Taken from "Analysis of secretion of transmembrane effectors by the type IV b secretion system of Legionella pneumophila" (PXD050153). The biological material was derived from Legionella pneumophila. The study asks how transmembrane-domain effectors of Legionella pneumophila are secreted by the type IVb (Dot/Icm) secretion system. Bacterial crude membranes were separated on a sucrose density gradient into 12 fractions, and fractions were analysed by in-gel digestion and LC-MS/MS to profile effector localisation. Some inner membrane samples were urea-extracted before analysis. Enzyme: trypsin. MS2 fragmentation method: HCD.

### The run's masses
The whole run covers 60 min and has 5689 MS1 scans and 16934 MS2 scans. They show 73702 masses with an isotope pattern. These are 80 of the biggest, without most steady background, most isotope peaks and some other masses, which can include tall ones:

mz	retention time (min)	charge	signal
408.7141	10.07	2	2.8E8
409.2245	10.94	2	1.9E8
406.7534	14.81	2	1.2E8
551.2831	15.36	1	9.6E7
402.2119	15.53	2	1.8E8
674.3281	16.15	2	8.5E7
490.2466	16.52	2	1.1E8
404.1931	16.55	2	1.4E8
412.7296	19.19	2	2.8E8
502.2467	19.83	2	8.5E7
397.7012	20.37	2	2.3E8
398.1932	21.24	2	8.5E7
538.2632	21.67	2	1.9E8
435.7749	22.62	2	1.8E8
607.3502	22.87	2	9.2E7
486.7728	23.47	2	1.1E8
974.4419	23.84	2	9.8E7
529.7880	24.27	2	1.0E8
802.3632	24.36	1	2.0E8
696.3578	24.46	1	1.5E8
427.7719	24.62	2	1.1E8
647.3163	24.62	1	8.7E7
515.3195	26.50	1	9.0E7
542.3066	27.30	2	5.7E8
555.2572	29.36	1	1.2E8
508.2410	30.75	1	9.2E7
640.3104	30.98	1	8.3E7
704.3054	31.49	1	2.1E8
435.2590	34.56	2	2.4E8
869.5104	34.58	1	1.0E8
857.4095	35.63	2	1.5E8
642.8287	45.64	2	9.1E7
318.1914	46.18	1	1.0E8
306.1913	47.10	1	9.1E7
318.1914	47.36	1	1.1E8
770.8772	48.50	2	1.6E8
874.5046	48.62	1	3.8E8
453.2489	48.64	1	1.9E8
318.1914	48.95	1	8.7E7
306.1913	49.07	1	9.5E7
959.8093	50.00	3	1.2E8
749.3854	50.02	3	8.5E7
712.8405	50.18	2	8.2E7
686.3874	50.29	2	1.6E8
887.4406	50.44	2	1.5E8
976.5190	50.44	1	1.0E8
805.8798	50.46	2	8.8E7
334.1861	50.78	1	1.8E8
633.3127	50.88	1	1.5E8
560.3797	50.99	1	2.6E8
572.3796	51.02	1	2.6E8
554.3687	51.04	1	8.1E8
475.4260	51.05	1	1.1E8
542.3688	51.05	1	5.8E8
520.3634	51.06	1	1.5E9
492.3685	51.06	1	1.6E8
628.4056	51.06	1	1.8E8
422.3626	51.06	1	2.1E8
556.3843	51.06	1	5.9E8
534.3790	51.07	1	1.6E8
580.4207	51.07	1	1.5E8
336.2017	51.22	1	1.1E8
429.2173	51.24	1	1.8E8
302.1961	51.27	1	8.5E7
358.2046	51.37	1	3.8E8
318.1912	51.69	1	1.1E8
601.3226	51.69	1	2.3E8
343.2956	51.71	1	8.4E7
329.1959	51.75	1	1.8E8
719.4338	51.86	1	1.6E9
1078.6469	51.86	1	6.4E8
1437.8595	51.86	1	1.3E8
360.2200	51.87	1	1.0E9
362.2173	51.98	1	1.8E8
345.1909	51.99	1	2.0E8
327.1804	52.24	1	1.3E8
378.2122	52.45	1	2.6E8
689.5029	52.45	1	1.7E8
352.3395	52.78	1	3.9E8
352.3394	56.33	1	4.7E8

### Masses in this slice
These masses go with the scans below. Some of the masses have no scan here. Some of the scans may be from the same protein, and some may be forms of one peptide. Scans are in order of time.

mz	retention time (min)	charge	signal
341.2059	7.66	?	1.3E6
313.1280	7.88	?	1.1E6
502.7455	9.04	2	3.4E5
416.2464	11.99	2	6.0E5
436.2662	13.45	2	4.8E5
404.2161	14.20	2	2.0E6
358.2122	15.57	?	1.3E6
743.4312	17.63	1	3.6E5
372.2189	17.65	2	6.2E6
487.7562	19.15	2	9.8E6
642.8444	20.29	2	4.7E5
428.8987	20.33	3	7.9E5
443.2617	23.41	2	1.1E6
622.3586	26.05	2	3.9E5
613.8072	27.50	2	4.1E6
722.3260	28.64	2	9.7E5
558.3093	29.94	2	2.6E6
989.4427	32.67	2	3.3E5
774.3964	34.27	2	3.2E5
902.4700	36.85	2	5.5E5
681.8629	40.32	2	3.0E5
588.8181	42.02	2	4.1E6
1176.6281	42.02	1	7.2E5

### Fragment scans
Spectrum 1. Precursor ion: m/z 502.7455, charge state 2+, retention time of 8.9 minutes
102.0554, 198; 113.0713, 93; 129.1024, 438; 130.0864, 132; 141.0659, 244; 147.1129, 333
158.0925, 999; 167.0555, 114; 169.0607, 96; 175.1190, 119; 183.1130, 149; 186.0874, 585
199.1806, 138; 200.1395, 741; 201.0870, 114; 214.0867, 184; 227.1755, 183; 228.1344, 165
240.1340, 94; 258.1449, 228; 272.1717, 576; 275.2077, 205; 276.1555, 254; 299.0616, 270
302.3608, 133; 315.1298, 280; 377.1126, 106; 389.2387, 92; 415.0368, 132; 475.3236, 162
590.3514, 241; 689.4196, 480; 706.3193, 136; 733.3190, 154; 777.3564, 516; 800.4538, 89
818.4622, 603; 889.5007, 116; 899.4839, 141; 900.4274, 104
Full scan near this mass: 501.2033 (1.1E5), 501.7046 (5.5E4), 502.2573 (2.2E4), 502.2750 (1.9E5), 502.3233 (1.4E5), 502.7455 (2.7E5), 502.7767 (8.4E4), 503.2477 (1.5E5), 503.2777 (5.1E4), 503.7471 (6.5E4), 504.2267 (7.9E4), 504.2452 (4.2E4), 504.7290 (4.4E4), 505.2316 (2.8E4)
Matched peaks: y1 175.12, y2 272.17, b3 377.11, b6 733.32, y1-17 158.09
Top candidate: TC[Carbamidomethyl]DIKDPR
ID confidence: tentative
Also possible: QGLNDAMAGK, speculative
Another sequence also explains some of the peaks.
Probably mixed in: NAEVDSIKK/2 at m/z 502.27, with y1 147.11, b2 186.09, y2 275.21, b3 315.13, y4 475.32, y5 590.35, y6 689.42, y7 818.46, y8 889.50

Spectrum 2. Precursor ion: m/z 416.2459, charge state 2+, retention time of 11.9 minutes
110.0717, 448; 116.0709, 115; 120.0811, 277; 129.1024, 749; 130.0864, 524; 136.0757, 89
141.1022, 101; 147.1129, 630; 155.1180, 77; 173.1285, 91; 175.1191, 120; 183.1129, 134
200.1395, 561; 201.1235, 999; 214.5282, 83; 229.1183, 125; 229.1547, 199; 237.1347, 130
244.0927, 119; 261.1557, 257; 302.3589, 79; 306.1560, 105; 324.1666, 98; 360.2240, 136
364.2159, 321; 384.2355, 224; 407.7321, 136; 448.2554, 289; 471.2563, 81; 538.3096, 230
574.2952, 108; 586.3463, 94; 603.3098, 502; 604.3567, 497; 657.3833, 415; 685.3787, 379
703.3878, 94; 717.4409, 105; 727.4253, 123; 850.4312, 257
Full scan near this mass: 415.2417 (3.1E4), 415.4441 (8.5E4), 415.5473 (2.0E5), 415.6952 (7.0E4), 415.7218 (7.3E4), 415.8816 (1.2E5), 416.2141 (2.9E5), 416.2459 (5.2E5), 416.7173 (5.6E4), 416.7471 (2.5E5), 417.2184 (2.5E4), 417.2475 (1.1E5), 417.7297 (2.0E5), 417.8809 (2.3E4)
Matched peaks: y1 147.11, y4 448.26, y5 604.36, y6 717.44, b3 384.24, b5 538.31, b6 685.38, y1-18 129.10, y1-17 130.09, a2 200.14, a6 657.38, prec-17^2 407.73, imm(F) 120.08
Top candidate: NIRPGFK
ID confidence: firm

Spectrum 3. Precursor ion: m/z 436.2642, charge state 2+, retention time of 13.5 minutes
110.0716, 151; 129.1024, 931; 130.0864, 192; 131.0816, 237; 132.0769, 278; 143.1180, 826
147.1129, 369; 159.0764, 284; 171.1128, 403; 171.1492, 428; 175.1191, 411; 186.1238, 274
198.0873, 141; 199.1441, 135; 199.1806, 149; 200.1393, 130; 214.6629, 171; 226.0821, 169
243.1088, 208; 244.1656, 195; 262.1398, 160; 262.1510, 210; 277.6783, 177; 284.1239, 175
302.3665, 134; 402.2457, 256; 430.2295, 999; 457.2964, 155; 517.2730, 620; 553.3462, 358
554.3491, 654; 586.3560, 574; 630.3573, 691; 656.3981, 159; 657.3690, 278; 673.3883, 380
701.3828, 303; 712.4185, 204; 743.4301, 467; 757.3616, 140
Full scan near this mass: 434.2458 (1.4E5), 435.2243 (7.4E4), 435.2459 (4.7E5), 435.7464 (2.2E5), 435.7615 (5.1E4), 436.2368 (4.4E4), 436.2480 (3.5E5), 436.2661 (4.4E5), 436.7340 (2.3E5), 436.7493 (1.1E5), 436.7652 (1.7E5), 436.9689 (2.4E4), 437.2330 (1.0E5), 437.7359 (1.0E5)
Matched peaks: y1 147.11, y2 262.14, y4 430.23, y6 656.40, y7 743.43, y1-18 129.10, y1-17 130.09
Top candidate: KSLIPADK
ID confidence: good

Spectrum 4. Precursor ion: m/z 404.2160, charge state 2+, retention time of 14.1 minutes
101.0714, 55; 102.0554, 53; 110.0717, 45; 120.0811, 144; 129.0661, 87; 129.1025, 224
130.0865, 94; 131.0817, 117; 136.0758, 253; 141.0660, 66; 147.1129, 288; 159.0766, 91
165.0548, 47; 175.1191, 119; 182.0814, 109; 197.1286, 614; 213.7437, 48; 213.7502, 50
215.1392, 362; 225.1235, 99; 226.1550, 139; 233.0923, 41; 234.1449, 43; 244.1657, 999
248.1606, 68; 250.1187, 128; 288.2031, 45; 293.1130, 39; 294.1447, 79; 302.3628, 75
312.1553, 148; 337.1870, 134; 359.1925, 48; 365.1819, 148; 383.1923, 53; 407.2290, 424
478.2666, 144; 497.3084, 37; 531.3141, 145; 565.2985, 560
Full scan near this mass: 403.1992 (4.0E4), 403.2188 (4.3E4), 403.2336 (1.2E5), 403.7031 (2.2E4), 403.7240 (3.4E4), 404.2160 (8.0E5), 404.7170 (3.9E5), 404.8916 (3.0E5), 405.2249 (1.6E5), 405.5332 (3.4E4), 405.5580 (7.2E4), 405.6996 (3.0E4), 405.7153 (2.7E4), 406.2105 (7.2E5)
Matched peaks: y1 147.11, y2 244.17, y3 407.23, y4 478.27, y5 565.30, y1-18 129.10, y1-17 130.09, y2-18 226.16, b2-18 225.12, b3-18 312.16, b4-18 383.19, a1 102.06, a2 215.14, SA-28 internal 131.08, SA-18 internal 141.07, SA internal 159.08, imm(Y) 136.08
Top candidate: ELSAYPK
ID confidence: firm

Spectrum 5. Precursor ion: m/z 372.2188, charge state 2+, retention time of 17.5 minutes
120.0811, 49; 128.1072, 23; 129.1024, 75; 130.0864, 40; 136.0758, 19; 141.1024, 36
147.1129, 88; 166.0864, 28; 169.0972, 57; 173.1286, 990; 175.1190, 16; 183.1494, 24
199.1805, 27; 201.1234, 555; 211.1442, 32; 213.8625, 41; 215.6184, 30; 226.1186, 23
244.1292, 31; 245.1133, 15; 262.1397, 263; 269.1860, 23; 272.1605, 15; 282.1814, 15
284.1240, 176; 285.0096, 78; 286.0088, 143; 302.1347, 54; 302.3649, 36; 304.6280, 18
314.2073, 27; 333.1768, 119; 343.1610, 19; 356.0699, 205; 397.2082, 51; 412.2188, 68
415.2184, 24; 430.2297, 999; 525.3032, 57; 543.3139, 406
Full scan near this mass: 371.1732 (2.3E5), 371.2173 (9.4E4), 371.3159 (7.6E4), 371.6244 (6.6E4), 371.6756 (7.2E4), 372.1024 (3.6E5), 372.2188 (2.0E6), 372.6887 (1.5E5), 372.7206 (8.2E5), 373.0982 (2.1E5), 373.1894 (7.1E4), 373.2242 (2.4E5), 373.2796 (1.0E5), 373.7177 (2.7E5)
Relative to scan 3, this peptide measures about 128.09 Da lighter. Shared peaks include scan 3's y1, y2 and y4.
Matched peaks: y1 147.11, y2 262.14, y3 333.18, y4 430.23, y4^2 215.62, y5 543.31, y5^2 272.16, b2 201.12, b3 314.21, y1-18 129.10, y1-17 130.09, y2-18 244.13, y2-17 245.11, y4-18 412.22, y5-18 525.30, a2 173.13, PA-28 internal 141.10, PA internal 169.10, IP-28 internal 183.15, IP internal 211.14, IPA internal 282.18, PAD internal 284.12, IPAD internal 397.21
Top candidate: SLIPADK
ID confidence: firm

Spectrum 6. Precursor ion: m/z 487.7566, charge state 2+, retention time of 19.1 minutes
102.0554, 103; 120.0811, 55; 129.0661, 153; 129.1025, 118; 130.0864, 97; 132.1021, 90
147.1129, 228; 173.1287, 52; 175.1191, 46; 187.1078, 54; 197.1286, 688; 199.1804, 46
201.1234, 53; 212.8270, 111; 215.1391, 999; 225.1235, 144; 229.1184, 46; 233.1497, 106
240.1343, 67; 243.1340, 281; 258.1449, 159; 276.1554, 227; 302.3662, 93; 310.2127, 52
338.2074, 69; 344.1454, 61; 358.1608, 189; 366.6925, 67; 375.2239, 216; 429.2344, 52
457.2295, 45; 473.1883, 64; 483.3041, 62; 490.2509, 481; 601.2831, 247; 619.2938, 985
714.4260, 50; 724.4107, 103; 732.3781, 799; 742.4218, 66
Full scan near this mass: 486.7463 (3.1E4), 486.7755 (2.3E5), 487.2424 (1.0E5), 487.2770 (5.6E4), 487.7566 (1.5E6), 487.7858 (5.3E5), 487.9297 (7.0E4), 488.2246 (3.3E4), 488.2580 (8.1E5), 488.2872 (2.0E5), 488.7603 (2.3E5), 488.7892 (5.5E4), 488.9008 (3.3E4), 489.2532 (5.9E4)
Matched peaks: y1 147.11, y2 276.16, y3 375.22, y4 490.25, y5 619.29, y6 732.38, y6^2 366.69, b2 243.13, y1-18 129.10, y1-17 130.09, y2-18 258.14, y5-18 601.28, b2-18 225.12, b3-18 338.21, a1 102.06, a2 215.14, VE-28 internal 201.12, VE internal 229.12, EDV internal 344.15, IED internal 358.16, IEDV internal 457.23, EDVE internal 473.19
Top candidate: EIIEDVEK
ID confidence: firm

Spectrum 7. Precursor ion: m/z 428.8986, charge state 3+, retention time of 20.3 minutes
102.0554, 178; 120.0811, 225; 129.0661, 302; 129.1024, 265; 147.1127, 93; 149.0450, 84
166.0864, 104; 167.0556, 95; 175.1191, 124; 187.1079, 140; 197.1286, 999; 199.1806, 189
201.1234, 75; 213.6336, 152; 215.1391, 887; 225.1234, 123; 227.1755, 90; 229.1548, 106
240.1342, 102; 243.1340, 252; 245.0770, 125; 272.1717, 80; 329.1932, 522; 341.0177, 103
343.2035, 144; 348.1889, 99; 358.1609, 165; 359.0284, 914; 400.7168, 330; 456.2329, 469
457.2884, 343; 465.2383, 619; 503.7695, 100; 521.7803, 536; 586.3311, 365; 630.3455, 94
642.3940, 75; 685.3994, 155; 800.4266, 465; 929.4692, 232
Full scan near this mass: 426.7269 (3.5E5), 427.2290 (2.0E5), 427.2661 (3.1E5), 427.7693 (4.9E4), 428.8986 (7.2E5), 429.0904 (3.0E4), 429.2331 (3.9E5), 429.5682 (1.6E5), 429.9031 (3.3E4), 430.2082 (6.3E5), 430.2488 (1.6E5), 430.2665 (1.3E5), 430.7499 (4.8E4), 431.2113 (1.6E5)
Against scan 6, the neutral mass is about 310.18 Da heavier. Recurring here: that scan's b2. Moved by the same mass: scan 6's y1 to 457.29 (y4 here), y2 to 586.33 (y5 here), y3 to 685.40 (y6 here), y4 to 800.43 (y7 here), y5 to 929.47 (y8 here).
Matched peaks: y1 175.12, y2 272.17, y3 329.19, y4 457.29, y5 586.33, y6 685.40, y6^2 343.20, y7 800.43, y7^2 400.72, y8 929.47, y8^2 465.24, y9^2 521.78, y9^3 348.19, b2 243.13, y8-18^2 456.23, b2-18 225.12, a1 102.06, a2 215.14, II-28 internal 199.18, II internal 227.18, ED internal 245.08, IED internal 358.16
Top candidate: EIIEDVEKGPR
ID confidence: firm

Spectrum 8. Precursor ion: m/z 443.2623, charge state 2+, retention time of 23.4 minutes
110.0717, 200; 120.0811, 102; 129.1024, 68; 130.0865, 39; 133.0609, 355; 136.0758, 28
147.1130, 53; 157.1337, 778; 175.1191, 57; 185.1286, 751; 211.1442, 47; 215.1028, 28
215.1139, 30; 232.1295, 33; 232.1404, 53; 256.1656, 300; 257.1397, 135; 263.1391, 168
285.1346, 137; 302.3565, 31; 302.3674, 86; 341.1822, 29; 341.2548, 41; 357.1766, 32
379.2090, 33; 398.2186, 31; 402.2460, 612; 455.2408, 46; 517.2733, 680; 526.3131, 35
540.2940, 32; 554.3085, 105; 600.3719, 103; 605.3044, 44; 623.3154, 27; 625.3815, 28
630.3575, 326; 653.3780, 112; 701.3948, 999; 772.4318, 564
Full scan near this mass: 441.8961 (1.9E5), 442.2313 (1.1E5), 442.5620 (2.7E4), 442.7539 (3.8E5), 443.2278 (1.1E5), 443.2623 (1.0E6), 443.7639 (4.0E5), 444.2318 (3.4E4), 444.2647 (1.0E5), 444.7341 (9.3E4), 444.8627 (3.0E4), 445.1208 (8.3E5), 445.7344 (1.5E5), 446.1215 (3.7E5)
Matched peaks: y1 175.12, y2 232.14, y4 402.25, y5 517.27, y6 630.36, y7 701.39, y8 772.43, b2 185.13, b3 256.17, y2-17 215.11, a2 157.13, AIDG internal 357.18
Top candidate: IAAIDGIGR
ID confidence: firm

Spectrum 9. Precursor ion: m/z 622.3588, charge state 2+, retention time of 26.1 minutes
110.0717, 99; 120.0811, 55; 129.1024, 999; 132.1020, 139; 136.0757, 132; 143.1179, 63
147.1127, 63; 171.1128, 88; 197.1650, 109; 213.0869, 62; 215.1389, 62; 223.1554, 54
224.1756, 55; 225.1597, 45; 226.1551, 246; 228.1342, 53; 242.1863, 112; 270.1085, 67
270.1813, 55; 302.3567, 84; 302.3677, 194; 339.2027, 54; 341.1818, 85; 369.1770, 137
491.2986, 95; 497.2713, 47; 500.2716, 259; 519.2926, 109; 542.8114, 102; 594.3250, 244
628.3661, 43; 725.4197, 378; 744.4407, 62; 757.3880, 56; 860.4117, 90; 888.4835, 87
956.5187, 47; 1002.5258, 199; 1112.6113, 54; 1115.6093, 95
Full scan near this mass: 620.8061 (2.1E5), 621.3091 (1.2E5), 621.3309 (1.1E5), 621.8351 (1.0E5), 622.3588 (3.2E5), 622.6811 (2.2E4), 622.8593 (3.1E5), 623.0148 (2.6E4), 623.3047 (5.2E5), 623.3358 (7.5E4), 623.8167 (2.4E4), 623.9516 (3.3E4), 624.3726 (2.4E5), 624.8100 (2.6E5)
Matched peaks: y1 132.10, y5 500.27, y6 628.37, y7 725.42, y8 888.48, y9 1002.53, y10 1115.61, b2 242.19, b4 519.29, b6 744.44, b8 956.52, b10 1112.61, y3-18 270.18, b2-18 224.18, b2-17 225.16, b3-17 339.20, a4 491.30, PDG internal 270.11, KPD internal 341.18, PDGV internal 369.18, PKPDGV internal 594.33, imm(Y) 136.08
Top candidate: KINYPKPDGVL
ID confidence: firm

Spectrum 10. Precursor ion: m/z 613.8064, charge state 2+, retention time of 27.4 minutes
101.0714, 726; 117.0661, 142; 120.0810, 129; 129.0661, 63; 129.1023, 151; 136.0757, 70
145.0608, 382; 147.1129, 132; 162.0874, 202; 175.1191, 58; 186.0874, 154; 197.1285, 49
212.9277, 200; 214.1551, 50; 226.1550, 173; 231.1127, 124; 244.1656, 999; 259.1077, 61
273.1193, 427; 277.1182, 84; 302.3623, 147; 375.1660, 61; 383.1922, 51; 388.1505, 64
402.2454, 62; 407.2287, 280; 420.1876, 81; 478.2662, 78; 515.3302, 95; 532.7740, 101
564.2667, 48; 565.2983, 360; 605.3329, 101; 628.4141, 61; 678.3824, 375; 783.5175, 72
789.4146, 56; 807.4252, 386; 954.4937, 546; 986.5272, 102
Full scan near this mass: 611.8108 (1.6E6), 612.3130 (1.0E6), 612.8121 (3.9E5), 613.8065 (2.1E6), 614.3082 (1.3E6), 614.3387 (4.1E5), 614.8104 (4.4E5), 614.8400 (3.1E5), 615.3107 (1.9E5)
Relative to scan 4, the neutral mass is about 419.18 Da heavier. Recurring here: scan 4's y1, y2, y3, y4 and y5.
Matched peaks: y1 147.11, y2 244.17, y3 407.23, y4 478.27, y5 565.30, y6 678.38, y7 807.43, y8 954.49, b2 145.06, b3 273.12, b4 420.19, y1-18 129.10, y2-18 226.16, y7-18 789.41, y9-18^2 532.77, a2 117.07, GQ internal 186.09, FE-18 internal 259.11, FE internal 277.12, imm(Q) 101.07, imm(F) 120.08, imm(Y) 136.08
Top candidate: SGQFELSAYPK
ID confidence: firm

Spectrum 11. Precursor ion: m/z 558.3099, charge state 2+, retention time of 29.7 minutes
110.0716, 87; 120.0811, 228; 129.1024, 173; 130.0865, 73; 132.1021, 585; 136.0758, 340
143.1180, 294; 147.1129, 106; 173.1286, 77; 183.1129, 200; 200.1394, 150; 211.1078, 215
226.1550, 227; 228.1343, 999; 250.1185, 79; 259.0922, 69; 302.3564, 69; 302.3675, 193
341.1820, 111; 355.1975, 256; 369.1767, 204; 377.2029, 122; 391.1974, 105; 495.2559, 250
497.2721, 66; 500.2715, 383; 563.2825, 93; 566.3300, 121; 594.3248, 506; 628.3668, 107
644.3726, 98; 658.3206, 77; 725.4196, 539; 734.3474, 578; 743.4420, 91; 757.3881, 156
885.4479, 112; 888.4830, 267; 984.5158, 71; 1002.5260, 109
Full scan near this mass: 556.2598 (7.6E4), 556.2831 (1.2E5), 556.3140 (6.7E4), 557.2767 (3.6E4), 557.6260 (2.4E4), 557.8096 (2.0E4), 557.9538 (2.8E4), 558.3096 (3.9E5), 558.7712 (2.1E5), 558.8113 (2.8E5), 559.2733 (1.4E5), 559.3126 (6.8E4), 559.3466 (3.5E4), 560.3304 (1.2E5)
Against scan 9, this peptide measures about 128.10 Da lighter. The peaks in common include scan 9's y1, y5, y6, y7, y8 and y9. Shifted by that mass: that scan's b4 to 391.20 (b3 here), b10 to 984.52 (b9 here).
Matched peaks: y1 132.10, y5 500.27, y6 628.37, y7 725.42, y8 888.48, y9 1002.53, b2 228.13, b3 391.20, b8 885.45, b9 984.52, b2-17 211.11, a2 200.14, PK internal 226.16, KPD internal 341.18, PDGV internal 369.18, PKPDG internal 495.26, PKPDGV internal 594.32, imm(Y) 136.08
Top candidate: INYPKPDGVL
ID confidence: firm

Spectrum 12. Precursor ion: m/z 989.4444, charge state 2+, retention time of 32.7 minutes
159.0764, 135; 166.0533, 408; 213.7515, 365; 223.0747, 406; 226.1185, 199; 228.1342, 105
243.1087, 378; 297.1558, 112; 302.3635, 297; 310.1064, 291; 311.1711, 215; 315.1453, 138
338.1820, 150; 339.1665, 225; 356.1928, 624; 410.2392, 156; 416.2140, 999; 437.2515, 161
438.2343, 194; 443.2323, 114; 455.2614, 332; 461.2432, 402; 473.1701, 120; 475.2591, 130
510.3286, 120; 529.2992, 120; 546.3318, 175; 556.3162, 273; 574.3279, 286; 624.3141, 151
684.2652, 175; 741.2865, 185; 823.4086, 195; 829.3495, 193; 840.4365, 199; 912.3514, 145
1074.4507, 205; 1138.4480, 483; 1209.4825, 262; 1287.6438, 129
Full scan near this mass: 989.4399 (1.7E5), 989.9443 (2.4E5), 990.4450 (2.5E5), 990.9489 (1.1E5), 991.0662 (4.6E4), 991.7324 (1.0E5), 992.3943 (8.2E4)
Matched peaks: y1 166.05, y2 223.07, y3 310.11, y4 473.17, y6 684.27, y7 741.29, y10 912.35, y12 1138.45, y13 1209.48, b2 243.11, b3 356.19, b4 455.26, b7 840.44, y2-64 159.08, y12-64 1074.45, b3-18 338.18, b3-17 339.17, b4-18 437.25, b4-17 438.23, b5-17 624.31, b7-17 823.41, NI internal 228.13, QAP internal 297.16, WQ internal 315.15
Top candidate: QNIVWQAPEGGGGPNYSGM[Oxidation]
ID confidence: firm

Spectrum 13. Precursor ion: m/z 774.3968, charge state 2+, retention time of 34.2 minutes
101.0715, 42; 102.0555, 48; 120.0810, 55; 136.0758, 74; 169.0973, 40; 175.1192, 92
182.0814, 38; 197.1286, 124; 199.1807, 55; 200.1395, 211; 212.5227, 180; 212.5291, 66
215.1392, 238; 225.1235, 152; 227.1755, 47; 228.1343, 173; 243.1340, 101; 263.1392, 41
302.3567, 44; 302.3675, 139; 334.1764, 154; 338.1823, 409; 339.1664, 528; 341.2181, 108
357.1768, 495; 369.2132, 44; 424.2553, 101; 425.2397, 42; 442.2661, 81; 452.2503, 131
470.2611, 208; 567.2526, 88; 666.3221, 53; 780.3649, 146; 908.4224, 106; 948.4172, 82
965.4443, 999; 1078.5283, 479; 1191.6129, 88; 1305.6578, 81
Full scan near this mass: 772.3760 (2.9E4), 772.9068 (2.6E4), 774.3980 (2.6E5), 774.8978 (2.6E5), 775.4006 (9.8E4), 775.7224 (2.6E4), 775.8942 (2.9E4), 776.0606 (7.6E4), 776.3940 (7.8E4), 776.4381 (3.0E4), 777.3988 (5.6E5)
Matched peaks: y1 175.12, y2 338.18, y4 567.25, y5 666.32, y6 780.36, y7 908.42, y8 965.44, y9 1078.53, y10 1191.61, y11 1305.66, b2 243.13, b3 357.18, b4 470.26, y8-17 948.42, b2-18 225.12, b3-18 339.17, b4-18 452.25, a1 102.06, a2 215.14, a4 442.27, LL-28 internal 199.18, IN-28 internal 200.14, LL internal 227.18, IN internal 228.13, INL internal 341.22, imm(Q) 101.07, imm(Y) 136.08
Top candidate: EINLLGQNVNDYR
ID confidence: firm

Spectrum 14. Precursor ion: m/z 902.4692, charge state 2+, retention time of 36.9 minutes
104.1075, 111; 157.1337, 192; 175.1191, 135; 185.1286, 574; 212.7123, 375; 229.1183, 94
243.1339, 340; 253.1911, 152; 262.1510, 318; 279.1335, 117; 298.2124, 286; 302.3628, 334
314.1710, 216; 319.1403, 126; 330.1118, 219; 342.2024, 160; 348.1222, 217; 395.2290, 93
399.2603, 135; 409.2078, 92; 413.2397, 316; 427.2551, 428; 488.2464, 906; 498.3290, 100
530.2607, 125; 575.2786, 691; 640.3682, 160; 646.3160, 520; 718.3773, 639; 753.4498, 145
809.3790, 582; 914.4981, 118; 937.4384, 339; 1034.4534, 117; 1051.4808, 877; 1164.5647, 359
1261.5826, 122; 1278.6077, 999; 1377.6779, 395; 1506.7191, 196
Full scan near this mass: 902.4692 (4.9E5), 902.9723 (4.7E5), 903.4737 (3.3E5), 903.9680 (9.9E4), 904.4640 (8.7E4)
Matched peaks: y1 175.12, y2 262.15, y4 488.25, y5 575.28, y6 646.32, y7 809.38, y8 937.44, y9 1051.48, y10 1164.56, y11 1278.61, y12 1377.68, y13 1506.72, b2 185.13, b3 298.21, b4 427.26, b6 640.37, b7 753.45, y9-17 1034.45, y11-17 1261.58, a2 157.13, a4 399.26, EV internal 229.12, IE internal 243.13, AIE internal 314.17, IEV internal 342.20, AIEV internal 413.24
Top candidate: LAIEVNLNQYASPESR
ID confidence: firm

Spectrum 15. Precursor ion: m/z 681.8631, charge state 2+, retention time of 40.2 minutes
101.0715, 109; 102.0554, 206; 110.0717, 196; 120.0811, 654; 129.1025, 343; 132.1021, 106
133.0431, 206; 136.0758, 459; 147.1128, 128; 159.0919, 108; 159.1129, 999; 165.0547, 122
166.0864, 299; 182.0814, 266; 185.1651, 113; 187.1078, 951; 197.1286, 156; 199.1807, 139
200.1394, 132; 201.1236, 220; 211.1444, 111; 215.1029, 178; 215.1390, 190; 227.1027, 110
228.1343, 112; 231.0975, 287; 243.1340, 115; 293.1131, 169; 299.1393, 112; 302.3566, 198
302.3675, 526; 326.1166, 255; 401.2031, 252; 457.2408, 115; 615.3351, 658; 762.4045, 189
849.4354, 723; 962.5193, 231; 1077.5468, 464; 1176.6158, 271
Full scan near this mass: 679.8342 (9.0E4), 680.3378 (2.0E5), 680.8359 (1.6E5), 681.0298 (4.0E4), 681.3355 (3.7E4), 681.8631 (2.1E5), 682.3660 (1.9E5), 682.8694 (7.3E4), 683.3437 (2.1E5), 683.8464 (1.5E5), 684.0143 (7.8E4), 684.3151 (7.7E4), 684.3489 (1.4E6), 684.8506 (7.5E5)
Matched peaks: y1 147.11, y5 615.34, y6 762.40, y7 849.44, y8 962.52, y9 1077.55, y10 1176.62, b2 187.11, b4 401.20, y1-18 129.10, a2 159.11, IS internal 201.12, VD internal 215.10, EI-28 internal 215.14, PE internal 227.10, EI internal 243.13, imm(E) 102.06, imm(F) 120.08
Top candidate: SVVDISFPEIEK
ID confidence: firm

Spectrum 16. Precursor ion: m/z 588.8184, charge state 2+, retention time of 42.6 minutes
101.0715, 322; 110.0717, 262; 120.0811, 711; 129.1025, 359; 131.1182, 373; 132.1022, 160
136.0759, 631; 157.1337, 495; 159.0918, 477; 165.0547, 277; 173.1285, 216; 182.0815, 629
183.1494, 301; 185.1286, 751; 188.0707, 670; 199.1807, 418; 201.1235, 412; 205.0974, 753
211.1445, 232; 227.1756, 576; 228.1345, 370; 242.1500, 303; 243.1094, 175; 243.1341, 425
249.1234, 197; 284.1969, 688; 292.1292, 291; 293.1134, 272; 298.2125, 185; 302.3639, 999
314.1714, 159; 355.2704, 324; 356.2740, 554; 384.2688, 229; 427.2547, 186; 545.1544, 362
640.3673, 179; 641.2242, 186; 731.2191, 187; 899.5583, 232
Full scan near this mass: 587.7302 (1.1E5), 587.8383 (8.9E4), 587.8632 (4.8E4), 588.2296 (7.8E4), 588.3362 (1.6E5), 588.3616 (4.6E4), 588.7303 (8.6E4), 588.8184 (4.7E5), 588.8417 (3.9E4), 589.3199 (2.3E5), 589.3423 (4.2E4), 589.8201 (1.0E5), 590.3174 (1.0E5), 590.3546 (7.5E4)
Compared with scan 14, this peptide measures about 627.30 Da lighter. Recurring here: scan 14's b2, b3, b4 and b6. Moved by the same mass: scan 14's y7 to 182.08 (y1 here).
Matched peaks: y1 182.08, b2 185.13, b3 298.21, b4 427.25, b6 640.37, y2-18 292.13, y2-17 293.11, a2 157.13, AIE internal 314.17, imm(Q) 101.07, imm(Y) 136.08
Top candidate: LAIEVNLNQY
ID confidence: firm

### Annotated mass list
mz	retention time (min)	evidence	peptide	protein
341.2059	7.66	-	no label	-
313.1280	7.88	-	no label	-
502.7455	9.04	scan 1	TC[Carbamidomethyl]DIKDPR (uncertain)	Electron transfer flavoprotein-ubiquinone oxidoreductase (A0AAN5SZP2), if the peptide is right
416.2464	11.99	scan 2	NIRPGFK	Electron transfer flavoprotein-ubiquinone oxidoreductase (A0AAN5SZP2)
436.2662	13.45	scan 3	KSLIPADK	Electron transfer flavoprotein-ubiquinone oxidoreductase (A0AAN5SZP2)
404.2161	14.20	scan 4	ELSAYPK	Electron transfer flavoprotein-ubiquinone oxidoreductase (A0AAN5SZP2)
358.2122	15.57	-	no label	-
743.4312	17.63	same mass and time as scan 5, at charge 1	SLIPADK	Electron transfer flavoprotein-ubiquinone oxidoreductase (A0AAN5SZP2)
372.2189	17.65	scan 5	SLIPADK	Electron transfer flavoprotein-ubiquinone oxidoreductase (A0AAN5SZP2)
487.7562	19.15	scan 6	EIIEDVEK	Electron transfer flavoprotein-ubiquinone oxidoreductase (A0AAN5SZP2)
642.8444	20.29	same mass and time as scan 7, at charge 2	EIIEDVEKGPR	Electron transfer flavoprotein-ubiquinone oxidoreductase (A0AAN5SZP2)
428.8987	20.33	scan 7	EIIEDVEKGPR	Electron transfer flavoprotein-ubiquinone oxidoreductase (A0AAN5SZP2)
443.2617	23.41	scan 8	IAAIDGIGR	miaB
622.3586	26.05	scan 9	KINYPKPDGVL	Electron transfer flavoprotein-ubiquinone oxidoreductase (A0AAN5SZP2)
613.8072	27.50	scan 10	SGQFELSAYPK	Electron transfer flavoprotein-ubiquinone oxidoreductase (A0AAN5SZP2)
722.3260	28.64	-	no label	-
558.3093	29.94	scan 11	INYPKPDGVL	Electron transfer flavoprotein-ubiquinone oxidoreductase (A0AAN5SZP2)
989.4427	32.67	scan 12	QNIVWQAPEGGGGPNYSGM[Oxidation]	Electron transfer flavoprotein-ubiquinone oxidoreductase (A0AAN5SZP2)
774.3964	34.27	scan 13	EINLLGQNVNDYR	miaB
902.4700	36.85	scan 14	LAIEVNLNQYASPESR	Electron transfer flavoprotein-ubiquinone oxidoreductase (A0AAN5SZP2)
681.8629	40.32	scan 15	SVVDISFPEIEK	miaB
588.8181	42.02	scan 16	LAIEVNLNQY	Electron transfer flavoprotein-ubiquinone oxidoreductase (A0AAN5SZP2)
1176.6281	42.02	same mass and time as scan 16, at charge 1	LAIEVNLNQY	Electron transfer flavoprotein-ubiquinone oxidoreductase (A0AAN5SZP2)

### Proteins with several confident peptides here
- Scans 2, 3, 4, 5, 6, 7, 9, 10, 11, 12, 14 and 16: 12 peptides of Electron transfer flavoprotein-ubiquinone oxidoreductase (JBJ86_02290, A0AAN5SZP2). These scans cover residues 357-367, 383-389, 421-428, 431-441, 471-486, 494-504 and 525-543 of its 543 residues. Scan 1 may belong here too.
- Scans 8, 13 and 15: 3 peptides of tRNA-2-methylthio-N(6)-dimethylallyladenosine synthase (miaB, Q5ZVV6). These scans cover residues 124-135, 195-207 and 225-233 of its 447 residues.